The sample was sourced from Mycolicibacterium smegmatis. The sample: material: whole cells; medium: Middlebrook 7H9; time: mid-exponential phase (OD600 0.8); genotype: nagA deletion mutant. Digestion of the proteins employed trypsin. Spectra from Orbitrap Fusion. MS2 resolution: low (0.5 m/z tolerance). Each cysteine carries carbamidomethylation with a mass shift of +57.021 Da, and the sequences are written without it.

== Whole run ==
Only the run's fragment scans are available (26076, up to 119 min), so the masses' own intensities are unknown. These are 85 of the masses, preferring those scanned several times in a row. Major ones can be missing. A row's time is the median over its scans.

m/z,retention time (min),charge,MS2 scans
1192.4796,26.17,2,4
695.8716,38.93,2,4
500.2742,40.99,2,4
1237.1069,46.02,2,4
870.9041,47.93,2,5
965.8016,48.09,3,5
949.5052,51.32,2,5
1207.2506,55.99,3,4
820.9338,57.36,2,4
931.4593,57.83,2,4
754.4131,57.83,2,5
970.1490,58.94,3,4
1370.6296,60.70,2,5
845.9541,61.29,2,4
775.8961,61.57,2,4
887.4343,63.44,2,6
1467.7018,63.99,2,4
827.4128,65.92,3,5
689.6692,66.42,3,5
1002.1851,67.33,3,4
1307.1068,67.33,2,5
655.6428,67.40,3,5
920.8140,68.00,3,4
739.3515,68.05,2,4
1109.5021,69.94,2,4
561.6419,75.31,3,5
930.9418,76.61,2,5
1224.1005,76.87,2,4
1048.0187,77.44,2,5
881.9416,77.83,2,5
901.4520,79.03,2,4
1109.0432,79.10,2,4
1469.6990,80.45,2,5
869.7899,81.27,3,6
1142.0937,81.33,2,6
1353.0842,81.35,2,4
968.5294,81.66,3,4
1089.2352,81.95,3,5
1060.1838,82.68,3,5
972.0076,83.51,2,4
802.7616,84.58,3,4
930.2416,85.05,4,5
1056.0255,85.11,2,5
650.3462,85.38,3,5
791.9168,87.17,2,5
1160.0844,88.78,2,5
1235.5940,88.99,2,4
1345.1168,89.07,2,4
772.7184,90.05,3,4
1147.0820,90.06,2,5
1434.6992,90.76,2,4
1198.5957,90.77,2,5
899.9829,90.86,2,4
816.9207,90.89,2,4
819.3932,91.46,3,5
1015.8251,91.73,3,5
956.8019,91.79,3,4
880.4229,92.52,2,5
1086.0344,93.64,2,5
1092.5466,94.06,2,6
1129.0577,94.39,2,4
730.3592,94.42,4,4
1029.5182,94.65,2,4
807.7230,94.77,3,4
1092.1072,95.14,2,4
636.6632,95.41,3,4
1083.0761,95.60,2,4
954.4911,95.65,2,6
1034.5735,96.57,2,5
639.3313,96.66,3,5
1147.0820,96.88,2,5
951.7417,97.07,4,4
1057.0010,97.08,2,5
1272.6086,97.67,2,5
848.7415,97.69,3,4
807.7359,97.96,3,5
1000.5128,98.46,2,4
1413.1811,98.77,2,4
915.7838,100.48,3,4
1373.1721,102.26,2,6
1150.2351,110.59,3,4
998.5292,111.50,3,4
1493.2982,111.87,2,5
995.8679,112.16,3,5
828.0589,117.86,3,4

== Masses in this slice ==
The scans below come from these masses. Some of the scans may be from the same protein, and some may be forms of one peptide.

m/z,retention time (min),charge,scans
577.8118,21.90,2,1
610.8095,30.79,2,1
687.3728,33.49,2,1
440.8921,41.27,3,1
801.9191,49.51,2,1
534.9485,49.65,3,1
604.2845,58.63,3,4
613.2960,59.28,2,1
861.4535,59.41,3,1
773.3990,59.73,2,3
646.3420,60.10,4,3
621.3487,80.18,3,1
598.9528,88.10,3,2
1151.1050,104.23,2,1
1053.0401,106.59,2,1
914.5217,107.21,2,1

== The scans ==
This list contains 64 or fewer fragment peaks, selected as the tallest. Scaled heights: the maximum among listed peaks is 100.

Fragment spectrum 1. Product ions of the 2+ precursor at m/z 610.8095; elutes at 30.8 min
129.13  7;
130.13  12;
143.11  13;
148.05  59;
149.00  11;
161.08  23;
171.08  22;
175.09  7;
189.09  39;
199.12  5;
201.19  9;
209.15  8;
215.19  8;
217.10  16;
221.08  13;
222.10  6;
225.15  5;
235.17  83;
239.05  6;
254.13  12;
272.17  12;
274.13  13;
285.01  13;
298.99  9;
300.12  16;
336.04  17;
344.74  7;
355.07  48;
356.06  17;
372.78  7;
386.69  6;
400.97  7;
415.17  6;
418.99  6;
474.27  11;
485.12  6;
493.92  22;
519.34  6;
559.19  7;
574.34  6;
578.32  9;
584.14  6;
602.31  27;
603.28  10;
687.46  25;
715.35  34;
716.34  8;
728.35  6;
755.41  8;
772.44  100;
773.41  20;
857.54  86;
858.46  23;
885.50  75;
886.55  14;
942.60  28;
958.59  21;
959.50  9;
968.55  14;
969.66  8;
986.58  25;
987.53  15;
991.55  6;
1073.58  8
Peak labels:
b7	772.44
a8	857.54
y2	235.17
b8	885.50
y1	148.05
b6	715.35
b5	602.31
b9	986.58
b9^2+	493.92
a9	958.59
b7 isotope	773.41
y3	336.04
y2-H2O	217.10
b9 isotope	987.53
b8 isotope	886.55
b9-H2O	968.55
y1-H2O	130.13
b4	474.27
b5 isotope	603.28
b7-NH3	755.41
b9-H2O isotope	969.66
b10	1073.58
b6 isotope	716.34
b7^2+	386.69
a5	574.34
Proposed peptide: TRSEQLGITSE 99%
Protein: Pyrroline-5-carboxylate reductase (proC, I7F763)

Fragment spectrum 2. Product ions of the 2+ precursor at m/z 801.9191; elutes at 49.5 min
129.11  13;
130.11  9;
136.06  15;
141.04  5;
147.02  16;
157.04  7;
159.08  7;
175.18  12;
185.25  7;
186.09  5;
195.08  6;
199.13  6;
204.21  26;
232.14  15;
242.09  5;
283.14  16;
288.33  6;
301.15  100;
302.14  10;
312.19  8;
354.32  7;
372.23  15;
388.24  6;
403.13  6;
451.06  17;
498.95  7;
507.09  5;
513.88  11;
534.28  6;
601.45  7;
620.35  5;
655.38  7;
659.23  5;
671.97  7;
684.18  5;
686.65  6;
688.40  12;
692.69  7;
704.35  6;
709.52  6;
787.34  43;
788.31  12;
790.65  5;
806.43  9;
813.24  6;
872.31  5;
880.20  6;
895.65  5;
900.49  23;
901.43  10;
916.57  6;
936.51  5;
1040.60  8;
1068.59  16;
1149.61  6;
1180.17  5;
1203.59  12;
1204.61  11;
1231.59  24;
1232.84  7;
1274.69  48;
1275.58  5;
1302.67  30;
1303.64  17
Peak labels:
y3	301.15
a12	1274.69
b7	787.34
b12	1302.67
y2	204.21
b11	1231.59
b8	900.49
b12 isotope	1303.64
y1	147.02
b10	1068.59
y3-H2O	283.14
imm Y	136.06
y4	372.23
y1-H2O	129.11
b7 isotope	788.31
a11	1203.59
b8 isotope	901.43
a10	1040.60
b5	601.45
y4-H2O	354.32
b6-NH3	655.38
Proposed peptide: LRAEMADLPAYAPGK 98%
Protein: Aromatic amino acid aminotransferase (pat, A0R5X8)

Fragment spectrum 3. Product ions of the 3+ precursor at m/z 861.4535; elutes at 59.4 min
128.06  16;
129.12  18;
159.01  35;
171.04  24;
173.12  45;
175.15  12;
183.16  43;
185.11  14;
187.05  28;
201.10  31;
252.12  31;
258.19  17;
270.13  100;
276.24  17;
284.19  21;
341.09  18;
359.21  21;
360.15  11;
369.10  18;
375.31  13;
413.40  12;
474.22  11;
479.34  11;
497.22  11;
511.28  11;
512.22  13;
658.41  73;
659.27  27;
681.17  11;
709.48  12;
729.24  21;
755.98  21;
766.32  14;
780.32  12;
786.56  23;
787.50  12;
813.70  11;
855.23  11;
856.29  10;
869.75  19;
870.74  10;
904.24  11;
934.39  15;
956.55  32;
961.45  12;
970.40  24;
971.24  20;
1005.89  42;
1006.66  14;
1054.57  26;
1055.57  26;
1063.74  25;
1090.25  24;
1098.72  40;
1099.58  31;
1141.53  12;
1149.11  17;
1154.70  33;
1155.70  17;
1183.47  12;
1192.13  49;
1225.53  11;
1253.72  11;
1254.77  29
Peak labels:
b3-H2O	270.13
y6	658.41
a2	173.12
b2-H2O	183.16
y19^2+	1005.89
y21^2+	1098.72
y11	1154.70
y9	956.55
b2	201.10
y6 isotope	659.27
y7	786.56
a4	359.21
y1-H2O	129.12
y11 isotope	1155.70
y2-H2O	258.19
y2	276.24
y17^2+	934.39
y3	375.31
y7 isotope	787.50
y12	1253.72
Proposed peptide: VTSVADAAENAHYVVVAVKPADVEK 99%
Protein: Pyrroline-5-carboxylate reductase (proC, I7F763)

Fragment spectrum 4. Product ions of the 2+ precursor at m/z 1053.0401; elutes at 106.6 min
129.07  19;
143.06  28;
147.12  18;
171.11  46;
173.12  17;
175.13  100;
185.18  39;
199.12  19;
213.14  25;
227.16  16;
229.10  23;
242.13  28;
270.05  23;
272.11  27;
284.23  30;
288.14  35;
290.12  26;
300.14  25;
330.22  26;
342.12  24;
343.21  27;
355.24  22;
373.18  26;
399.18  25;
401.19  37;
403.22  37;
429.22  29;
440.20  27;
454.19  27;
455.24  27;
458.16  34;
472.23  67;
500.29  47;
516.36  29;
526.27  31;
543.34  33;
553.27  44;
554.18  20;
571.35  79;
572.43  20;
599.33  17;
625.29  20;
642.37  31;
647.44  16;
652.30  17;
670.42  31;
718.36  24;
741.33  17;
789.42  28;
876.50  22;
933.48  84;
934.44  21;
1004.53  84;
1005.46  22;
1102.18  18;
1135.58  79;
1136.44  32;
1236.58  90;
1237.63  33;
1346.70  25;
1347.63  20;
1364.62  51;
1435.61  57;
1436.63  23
Peak labels:
y1	175.13
y12	1236.58
y9	933.48
y10	1004.53
b6	571.35
y11	1135.58
y14	1435.61
y13	1364.62
b2	171.11
b6-H2O	553.27
y3	403.22
b5	458.16
a6	543.34
y12 isotope	1237.63
y11 isotope	1136.44
b7	670.42
a7	642.37
y4	516.36
b3	242.13
a2	143.06
y7	789.42
b4	343.21
b5-H2O	440.20
y2-H2O	272.11
y2	290.12
y13-H2O	1346.70
y6	718.36
y14 isotope	1436.63
y8	876.50
y10 isotope	1005.46
y9 isotope	934.44
b6 isotope	572.43
b6-H2O isotope	554.18
b7-H2O	652.30
b8	741.33
y5	647.44
Proposed peptide: AVATDLVAQTMAGSAAMLLDR 99%
Protein: Pyrroline-5-carboxylate reductase (proC, I7F763)

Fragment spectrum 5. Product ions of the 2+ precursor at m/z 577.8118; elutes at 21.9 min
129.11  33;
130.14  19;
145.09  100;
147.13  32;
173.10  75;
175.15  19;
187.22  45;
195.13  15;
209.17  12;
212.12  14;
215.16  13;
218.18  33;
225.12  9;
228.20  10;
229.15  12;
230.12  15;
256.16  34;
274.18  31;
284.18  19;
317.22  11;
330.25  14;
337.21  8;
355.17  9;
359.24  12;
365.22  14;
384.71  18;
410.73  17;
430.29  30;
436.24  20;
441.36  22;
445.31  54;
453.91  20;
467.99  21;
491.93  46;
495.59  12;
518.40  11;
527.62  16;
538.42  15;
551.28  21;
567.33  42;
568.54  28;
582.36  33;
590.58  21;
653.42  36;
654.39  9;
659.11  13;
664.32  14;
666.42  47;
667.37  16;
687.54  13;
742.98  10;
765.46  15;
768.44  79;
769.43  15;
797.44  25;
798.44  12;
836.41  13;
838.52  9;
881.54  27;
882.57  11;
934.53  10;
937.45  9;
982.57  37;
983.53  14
Peak labels:
a2	145.09
y8	768.44
b2	173.10
y5	445.31
y10^2+	491.93
y10	982.57
y7	653.42
b3-H2O	256.16
y6	582.36
y2	218.18
y1-H2O	129.11
y1	147.13
b3	274.18
y9	881.54
y9^2+	441.36
y8 isotope	769.43
y10 isotope	983.53
a4	359.24
y3	317.22
y9 isotope	882.57
y7 isotope	654.39
b10	937.45
b9	838.52
Proposed peptide: TATLDAHGAVAK 99%
Protein: Putative S-adenosyl-L-methionine-dependent methyltransferase MSMEG_0093 (MSMEG_0093, A0QNM1)

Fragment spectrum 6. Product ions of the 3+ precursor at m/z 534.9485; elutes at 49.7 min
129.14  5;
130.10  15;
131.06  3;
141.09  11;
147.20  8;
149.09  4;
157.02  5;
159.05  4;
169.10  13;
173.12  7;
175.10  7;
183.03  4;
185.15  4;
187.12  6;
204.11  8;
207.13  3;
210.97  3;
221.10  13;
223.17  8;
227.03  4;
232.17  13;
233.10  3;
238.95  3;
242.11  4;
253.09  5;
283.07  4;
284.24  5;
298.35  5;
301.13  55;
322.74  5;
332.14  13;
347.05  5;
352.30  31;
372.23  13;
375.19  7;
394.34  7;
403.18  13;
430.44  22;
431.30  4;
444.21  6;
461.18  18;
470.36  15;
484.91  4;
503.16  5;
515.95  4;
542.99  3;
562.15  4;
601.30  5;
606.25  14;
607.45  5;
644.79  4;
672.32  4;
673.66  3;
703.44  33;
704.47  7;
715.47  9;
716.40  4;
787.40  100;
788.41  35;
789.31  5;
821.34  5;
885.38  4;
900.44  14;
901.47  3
The same neutral mass as scan 2, in a different charge state and at about the same time. Shared peaks include that scan's b5, b7, b8, y1, y2, y3 and y4.
Peak labels:
b7	787.40
y3	301.13
b7 isotope	788.41
y7	703.44
y7^2+	352.30
y1-NH3	130.10
b4	470.36
y6	606.25
b8	900.44
y4	372.23
y1	147.20
y2	204.11
b7^2+	394.34
y7 isotope	704.47
b5	601.30
y1-H2O	129.14
y6 isotope	607.45
a2	242.11
b6	672.32
b8 isotope	901.47
Proposed peptide: LRAEMADLPAYAPGK 99%
Protein: Aromatic amino acid aminotransferase (pat, A0R5X8)

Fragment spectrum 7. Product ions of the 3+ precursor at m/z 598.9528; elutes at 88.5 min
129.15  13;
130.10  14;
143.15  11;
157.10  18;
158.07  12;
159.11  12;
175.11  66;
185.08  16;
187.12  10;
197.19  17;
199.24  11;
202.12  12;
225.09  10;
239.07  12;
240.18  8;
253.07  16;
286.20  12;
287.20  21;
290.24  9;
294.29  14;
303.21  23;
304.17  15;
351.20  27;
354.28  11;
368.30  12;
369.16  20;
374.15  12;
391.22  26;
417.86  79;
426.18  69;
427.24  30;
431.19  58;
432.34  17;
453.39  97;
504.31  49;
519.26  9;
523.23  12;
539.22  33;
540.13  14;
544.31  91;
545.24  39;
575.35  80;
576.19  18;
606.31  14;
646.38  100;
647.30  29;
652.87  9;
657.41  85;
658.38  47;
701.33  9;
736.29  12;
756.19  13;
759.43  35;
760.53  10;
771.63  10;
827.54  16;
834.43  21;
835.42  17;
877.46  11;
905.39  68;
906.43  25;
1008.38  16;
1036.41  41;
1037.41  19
Peak labels:
y6	646.38
b8^2+	453.39
y5	575.35
b7^2+	417.86
b8	905.39
y1	175.11
b12^3+	431.19
y4	504.31
b9	1036.41
y7	759.43
y10^2+	539.22
y6 isotope	647.30
y3	391.22
b8 isotope	906.43
b7	834.43
b9 isotope	1037.41
y1-H2O	157.10
y5 isotope	576.19
b2	253.07
b5	606.31
y3-NH3	374.15
b3	354.28
y7 isotope	760.53
a2	225.09
b6-H2O	701.33
y12^2+	652.87
y2	290.24
Proposed peptide: DHTHDLDAMLAAITDR 99%
Protein: Aromatic amino acid aminotransferase (pat, A0R5X8)

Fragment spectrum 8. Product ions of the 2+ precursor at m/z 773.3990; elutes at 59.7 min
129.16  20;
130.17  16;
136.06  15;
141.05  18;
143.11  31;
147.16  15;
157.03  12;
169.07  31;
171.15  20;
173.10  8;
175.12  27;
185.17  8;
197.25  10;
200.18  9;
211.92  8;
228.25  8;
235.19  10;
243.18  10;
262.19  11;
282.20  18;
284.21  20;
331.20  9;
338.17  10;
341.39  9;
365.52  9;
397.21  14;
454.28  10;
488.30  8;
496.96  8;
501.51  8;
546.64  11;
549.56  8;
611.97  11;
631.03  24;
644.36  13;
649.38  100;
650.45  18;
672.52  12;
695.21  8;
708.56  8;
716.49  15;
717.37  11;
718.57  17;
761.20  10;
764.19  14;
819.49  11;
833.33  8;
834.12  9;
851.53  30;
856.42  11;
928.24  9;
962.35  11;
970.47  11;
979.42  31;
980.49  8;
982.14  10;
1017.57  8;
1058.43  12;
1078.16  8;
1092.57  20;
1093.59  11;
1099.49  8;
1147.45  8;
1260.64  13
Peak labels:
y5	649.38
a2	143.11
y8	979.42
y7	851.53
y1	175.12
y11^2+	631.03
y9	1092.57
b2	171.15
y5 isotope	650.45
imm Y	136.06
y11	1260.64
y1-H2O	157.03
y9 isotope	1093.59
y2	338.17
b5	454.28
y8 isotope	980.49
Proposed peptide: GIDPALQSDPTIYR 99%
Protein: Cyanate hydratase (cynS, A0R365)

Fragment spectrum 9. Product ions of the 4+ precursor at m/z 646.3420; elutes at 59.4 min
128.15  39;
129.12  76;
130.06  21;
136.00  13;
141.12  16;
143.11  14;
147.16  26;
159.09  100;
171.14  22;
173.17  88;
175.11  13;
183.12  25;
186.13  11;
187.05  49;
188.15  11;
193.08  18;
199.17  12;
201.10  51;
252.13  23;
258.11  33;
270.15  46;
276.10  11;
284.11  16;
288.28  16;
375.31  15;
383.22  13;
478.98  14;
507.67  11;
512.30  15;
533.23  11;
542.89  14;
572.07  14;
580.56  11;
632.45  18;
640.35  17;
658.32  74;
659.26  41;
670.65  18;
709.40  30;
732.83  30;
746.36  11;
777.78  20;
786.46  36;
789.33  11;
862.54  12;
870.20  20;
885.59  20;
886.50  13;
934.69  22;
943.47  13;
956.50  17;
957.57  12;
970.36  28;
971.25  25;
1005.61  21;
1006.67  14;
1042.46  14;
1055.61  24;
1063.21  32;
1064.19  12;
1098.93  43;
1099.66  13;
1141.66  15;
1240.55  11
Same neutral mass as scan 3, at another charge and at about the same time. Shared peaks include scan 3's y2, y3, y6, y7, y9, y17^2+, y19^2+ and y21^2+.
Peak labels:
a2	173.17
y1-H2O	129.12
y6	658.32
b2	201.10
b3-H2O	270.15
y21^2+	1098.93
y6 isotope	659.26
y7	786.46
y2-H2O	258.11
y20^2+	1063.21
y13^2+ or y20^3+	709.40
y21^3+	732.83
y18^2+	970.36
y1	147.16
b2-H2O	183.12
y10	1055.61
y17^2+	934.69
y19^2+	1005.61
y16^2+	870.20
y14^2+	777.78
y8	885.59
y6-H2O	640.35
y9	956.50
b3	288.28
y3	375.31
y9^2+	478.98
y8 isotope	886.50
imm Y	136.00
y9 isotope	957.57
y2	276.10
y16^3+	580.56
Proposed peptide: VTSVADAAENAHYVVVAVKPADVEK 99%
Protein: Pyrroline-5-carboxylate reductase (proC, I7F763)

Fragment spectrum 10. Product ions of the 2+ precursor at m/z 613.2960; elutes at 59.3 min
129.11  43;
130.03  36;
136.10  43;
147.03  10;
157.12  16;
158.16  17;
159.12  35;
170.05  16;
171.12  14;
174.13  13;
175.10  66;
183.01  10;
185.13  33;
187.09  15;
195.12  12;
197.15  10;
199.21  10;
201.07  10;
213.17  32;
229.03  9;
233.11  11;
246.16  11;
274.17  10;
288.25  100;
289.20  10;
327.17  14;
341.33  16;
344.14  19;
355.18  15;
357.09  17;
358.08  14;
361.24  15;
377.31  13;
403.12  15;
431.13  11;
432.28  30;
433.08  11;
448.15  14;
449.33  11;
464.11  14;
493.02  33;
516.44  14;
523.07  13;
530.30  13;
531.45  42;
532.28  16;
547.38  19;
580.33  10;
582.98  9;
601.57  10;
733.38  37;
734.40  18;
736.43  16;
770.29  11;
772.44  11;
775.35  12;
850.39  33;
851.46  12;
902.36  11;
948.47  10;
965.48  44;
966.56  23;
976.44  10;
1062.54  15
Peak labels:
y2	288.25
y1	175.10
y8	965.48
y7	850.39
y8 isotope	966.56
y6	736.43
y1-H2O	157.12
y3	403.12
y9	1062.54
y4	516.44
b5-NH3	530.30
y7 isotope	851.46
a2	233.11
y8-NH3	948.47
Proposed peptide: YPDNGYLDLR 99%
Protein: Aromatic amino acid aminotransferase (pat, A0R5X8)

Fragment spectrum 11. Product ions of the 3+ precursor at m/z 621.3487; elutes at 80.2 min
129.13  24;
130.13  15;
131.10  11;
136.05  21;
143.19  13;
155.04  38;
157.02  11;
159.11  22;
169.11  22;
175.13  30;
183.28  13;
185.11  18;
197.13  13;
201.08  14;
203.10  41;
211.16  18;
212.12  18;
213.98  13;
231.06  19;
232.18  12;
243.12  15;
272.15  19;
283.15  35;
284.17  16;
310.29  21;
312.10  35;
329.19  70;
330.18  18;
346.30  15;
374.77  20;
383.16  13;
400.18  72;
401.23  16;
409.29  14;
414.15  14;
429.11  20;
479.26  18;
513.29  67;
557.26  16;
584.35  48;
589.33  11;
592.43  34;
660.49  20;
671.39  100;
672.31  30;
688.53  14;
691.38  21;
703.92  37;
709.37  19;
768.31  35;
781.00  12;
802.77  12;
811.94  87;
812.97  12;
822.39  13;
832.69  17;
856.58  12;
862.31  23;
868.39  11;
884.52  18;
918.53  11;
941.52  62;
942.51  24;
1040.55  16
Peak labels:
y7	671.39
y4	400.18
y3	329.19
y5 or b5	513.29
y11	941.52
y6	584.35
a2	203.10
y17^2+	768.31
y1	175.13
y7 isotope	672.31
y11 isotope	942.51
b7-H2O	691.38
b2	231.06
b7	709.37
y10	884.52
y12	1040.55
y4 isotope	401.23
b8	822.39
y4-NH3	383.16
y2	232.18
Proposed peptide: VMPNAPVIVGGGVSALAPGR 99%
Protein: Pyrroline-5-carboxylate reductase (proC, I7F763)

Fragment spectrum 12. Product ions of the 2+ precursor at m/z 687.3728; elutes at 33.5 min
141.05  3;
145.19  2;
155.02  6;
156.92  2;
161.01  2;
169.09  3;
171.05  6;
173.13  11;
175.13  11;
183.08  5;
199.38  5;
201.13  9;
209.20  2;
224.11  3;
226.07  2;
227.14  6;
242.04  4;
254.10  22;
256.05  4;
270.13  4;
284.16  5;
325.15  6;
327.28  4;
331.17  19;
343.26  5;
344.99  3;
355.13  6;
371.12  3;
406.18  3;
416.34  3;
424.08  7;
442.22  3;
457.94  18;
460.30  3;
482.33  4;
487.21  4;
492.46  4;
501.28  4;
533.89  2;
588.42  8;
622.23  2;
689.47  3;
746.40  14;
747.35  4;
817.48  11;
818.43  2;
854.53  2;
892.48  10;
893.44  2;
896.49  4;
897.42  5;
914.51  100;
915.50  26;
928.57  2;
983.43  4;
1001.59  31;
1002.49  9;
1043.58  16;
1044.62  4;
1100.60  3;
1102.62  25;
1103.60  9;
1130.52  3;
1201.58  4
Peak labels:
y10	914.51
y11	1001.59
y10 isotope	915.50
y12	1102.62
b3-H2O	254.10
y10^2+	457.94
y8	746.40
y9	817.48
b2	173.13
y1	175.13
y11 isotope	1002.49
y12 isotope	1103.60
y6	588.42
b2-H2O	155.02
b4-H2O	355.13
y10-NH3	897.42
y8 isotope	747.35
y2-H2O	270.13
y5	487.21
y11^2+	501.28
y10-H2O	896.49
y3-H2O	327.28
b5	460.30
y7	689.47
b5-H2O	442.22
y4	416.34
a2	145.19
y9 isotope	818.43
Proposed peptide: ATVTSPAGTTAAGLR 99%
Protein: Pyrroline-5-carboxylate reductase (proC, I7F763)

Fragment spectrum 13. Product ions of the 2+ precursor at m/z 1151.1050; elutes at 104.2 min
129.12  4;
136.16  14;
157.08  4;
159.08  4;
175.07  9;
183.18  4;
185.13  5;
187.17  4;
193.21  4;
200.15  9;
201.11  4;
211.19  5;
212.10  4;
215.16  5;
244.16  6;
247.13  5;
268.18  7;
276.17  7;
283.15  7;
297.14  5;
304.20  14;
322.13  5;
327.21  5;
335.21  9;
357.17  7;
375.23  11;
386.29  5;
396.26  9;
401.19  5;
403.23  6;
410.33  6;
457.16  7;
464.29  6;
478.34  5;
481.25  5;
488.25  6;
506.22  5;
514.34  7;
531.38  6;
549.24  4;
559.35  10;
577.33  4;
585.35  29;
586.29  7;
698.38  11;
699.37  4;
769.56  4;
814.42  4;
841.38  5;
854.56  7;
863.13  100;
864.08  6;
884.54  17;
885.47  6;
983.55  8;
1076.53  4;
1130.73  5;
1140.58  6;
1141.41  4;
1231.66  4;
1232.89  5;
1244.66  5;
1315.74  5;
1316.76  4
Peak labels:
y15^2+	863.13
y5	585.35
y7	884.54
y2	304.20
imm Y	136.16
y6	698.38
y3	375.23
b6-H2O	559.35
b3	200.15
y1	175.07
a4	335.21
y8	983.55
y3-H2O	357.17
y5 isotope	586.29
y4	488.25
y7 isotope	885.47
b5	464.29
y9	1130.73
y11	1315.74
y10	1244.66
imm W	159.08
b6	577.33
a6	549.24
y1-H2O	157.08
y11 isotope	1316.76
y14^2+	814.42
y6 isotope	699.37
Proposed peptide: AAGYTLPPSQANFVWLPLAER 99%
Protein: Aromatic amino acid aminotransferase (pat, A0R5X8)

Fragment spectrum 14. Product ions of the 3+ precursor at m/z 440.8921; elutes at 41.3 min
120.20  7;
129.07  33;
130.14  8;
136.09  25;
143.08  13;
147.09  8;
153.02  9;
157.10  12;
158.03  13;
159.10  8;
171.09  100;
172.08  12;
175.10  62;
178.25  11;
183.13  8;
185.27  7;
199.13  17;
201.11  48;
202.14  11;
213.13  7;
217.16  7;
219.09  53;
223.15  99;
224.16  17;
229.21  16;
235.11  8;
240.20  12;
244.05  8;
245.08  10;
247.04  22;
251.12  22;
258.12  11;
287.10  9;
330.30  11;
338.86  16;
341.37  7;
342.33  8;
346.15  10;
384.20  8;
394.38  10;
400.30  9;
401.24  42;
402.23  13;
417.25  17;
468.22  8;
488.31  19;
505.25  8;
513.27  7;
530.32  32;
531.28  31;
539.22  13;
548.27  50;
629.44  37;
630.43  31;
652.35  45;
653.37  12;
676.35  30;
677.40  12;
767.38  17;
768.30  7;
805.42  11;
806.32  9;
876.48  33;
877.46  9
Peak labels:
y1	175.10
a2	219.09
y4	548.27
y3^2+	201.11
y3	401.24
y7	876.48
y5	676.35
b2	247.04
y8^2+	488.31
a4	417.25
y5^2+	338.86
y3 isotope	402.23
y1-NH3	158.03
y1-H2O	157.10
y5 isotope	677.40
y6	805.42
y6-H2O^2+	394.38
b3	346.15
y7 isotope	877.46
y3-NH3	384.20
imm F	120.20
Proposed peptide: DMVVAEKFPER 99%
Protein: Pyrroline-5-carboxylate reductase (proC, I7F763)

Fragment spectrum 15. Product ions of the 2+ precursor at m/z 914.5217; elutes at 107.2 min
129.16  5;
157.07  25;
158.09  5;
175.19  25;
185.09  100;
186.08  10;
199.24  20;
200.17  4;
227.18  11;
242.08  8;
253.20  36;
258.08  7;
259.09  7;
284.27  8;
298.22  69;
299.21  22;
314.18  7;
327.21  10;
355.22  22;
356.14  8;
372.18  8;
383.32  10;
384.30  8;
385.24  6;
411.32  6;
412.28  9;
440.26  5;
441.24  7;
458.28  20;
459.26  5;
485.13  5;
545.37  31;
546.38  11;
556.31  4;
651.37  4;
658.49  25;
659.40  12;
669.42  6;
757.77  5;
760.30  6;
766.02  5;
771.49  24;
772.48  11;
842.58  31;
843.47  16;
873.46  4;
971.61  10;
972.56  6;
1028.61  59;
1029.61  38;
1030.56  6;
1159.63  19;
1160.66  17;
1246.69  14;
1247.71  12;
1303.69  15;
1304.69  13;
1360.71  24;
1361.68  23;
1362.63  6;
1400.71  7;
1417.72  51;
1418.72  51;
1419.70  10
Peak labels:
b2	185.09
b3	298.22
y10	1028.61
y15 isotope	1418.72
y15	1417.72
y10 isotope	1029.61
y5	545.37
y8	842.58
y1	175.19
y1-H2O or a2	157.07
y6	658.49
y14	1360.71
y7	771.49
y14 isotope	1361.68
y4	458.28
y11	1159.63
y11 isotope	1160.66
y8 isotope	843.47
y13	1303.69
y12	1246.69
y13 isotope	1304.69
y12 isotope	1247.71
y6 isotope	659.40
y7 isotope	772.48
y5 isotope	546.38
a4 or y3-H2O	383.32
y9	971.61
y4-NH3	441.24
y15-NH3	1400.71
b4	411.32
b8	669.42
y9 isotope	972.56
y16^2+	766.02
y4 isotope	459.26
b8-H2O	651.37
Proposed peptide: IAIIGGGSMGEALLSGLLR 99%
Protein: Pyrroline-5-carboxylate reductase (proC, I7F763)

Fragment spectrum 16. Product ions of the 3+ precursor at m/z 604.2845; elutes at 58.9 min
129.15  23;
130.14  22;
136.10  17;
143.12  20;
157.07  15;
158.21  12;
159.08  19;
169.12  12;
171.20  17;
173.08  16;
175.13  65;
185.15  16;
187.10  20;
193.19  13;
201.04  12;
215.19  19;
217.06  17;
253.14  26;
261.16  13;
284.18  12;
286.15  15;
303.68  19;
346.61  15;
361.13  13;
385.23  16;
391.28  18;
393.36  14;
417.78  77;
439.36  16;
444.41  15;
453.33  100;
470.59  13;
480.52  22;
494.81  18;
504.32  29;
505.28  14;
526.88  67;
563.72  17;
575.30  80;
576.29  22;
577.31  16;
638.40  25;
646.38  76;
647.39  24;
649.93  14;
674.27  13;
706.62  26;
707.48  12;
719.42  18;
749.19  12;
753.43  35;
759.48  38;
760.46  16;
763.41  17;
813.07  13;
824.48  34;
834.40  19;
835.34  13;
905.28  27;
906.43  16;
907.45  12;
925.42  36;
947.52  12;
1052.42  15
Compared with scan 7, this peptide measures about 16.00 Da heavier. Shared peaks include that scan's b7^2+, b8^2+, y1, y3, y4, y5, y6 and y7. Moved by the same mass: that scan's b9 to 1052.42.
Peak labels:
b8^2+	453.33
y5	575.30
b7^2+	417.78
y6	646.38
b9^2+	526.88
y1	175.13
y7	759.48
y4	504.32
b2	253.14
y6 isotope	647.39
y5 isotope	576.29
b7	834.40
b5^2+	303.68
y3	391.28
b6	719.42
y7 isotope	760.46
b9	1052.42
b8-H2O^2+	444.41
b7 isotope	835.34
Proposed peptide: DHTHDLDAM(+15.99)LAAITDR 99%
Protein: Aromatic amino acid aminotransferase (pat, A0R5X8)

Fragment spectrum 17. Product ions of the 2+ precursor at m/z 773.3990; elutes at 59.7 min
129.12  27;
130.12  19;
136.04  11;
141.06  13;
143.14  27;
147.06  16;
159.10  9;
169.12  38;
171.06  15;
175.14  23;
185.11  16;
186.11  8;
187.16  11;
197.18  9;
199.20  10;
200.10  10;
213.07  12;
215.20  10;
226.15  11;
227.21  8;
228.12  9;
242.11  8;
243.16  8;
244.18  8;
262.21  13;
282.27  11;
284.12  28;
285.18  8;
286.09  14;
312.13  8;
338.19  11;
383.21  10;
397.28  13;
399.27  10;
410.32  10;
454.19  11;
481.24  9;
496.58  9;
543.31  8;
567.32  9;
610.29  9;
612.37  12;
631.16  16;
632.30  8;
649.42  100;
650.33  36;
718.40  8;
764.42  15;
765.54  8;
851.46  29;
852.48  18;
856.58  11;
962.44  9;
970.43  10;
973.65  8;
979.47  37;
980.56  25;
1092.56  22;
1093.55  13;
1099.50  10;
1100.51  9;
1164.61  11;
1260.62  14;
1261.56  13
Same precursor as scan 8 and at about the same time. The peaks in common include scan 8's b5, y1, y2, y5, y7, y8, y9 and y11.
Peak labels:
y5	649.42
y8	979.47
y5 isotope	650.33
y7	851.46
a2	143.14
y8 isotope	980.56
y1	175.14
y9	1092.56
y7 isotope	852.48
b2	171.06
y11	1260.62
b3	286.09
y9 isotope	1093.55
y11 isotope	1261.56
y2	338.19
imm Y	136.04
b5	454.19
b4	383.21
y8-NH3	962.44
b6	567.32
Proposed peptide: GIDPALQSDPTIYR 99%
Protein: Cyanate hydratase (cynS, A0R365)

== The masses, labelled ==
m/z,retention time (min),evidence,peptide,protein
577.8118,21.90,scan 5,TATLDAHGAVAK,MSMEG_0093
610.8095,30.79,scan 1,TRSEQLGITSE,proC
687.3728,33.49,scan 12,ATVTSPAGTTAAGLR,proC
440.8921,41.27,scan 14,DMVVAEKFPER,proC
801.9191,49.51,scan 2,LRAEMADLPAYAPGK,pat
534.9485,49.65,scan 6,LRAEMADLPAYAPGK,pat
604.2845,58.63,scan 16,DHTHDLDAM(+15.99)LAAITDR,pat
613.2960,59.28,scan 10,YPDNGYLDLR,pat
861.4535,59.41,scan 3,VTSVADAAENAHYVVVAVKPADVEK,proC
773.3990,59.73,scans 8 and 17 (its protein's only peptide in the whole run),GIDPALQSDPTIYR,cynS (rests on one peptide)
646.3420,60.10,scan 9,VTSVADAAENAHYVVVAVKPADVEK,proC
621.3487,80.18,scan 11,VMPNAPVIVGGGVSALAPGR,proC
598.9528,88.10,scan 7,DHTHDLDAMLAAITDR,pat
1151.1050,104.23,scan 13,AAGYTLPPSQANFVWLPLAER,pat
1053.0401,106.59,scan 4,AVATDLVAQTMAGSAAMLLDR,proC
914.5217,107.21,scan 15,IAIIGGGSMGEALLSGLLR,proC

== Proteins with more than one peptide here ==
- Scans 1, 3, 4, 9, 11, 12, 14 and 15: 7 peptides of Pyrroline-5-carboxylate reductase (proC, I7F763). These scans cover residues 4-22, 29-39, 51-75, 121-140, 201-221, 242-256 and 276-286 of its 286 residues.
- Scans 2, 6, 7, 10, 13 and 16: 4 peptides of Aromatic amino acid aminotransferase (pat, A0R5X8). These scans cover residues 5-19, 54-63, 129-144 and 284-304 of its 361 residues.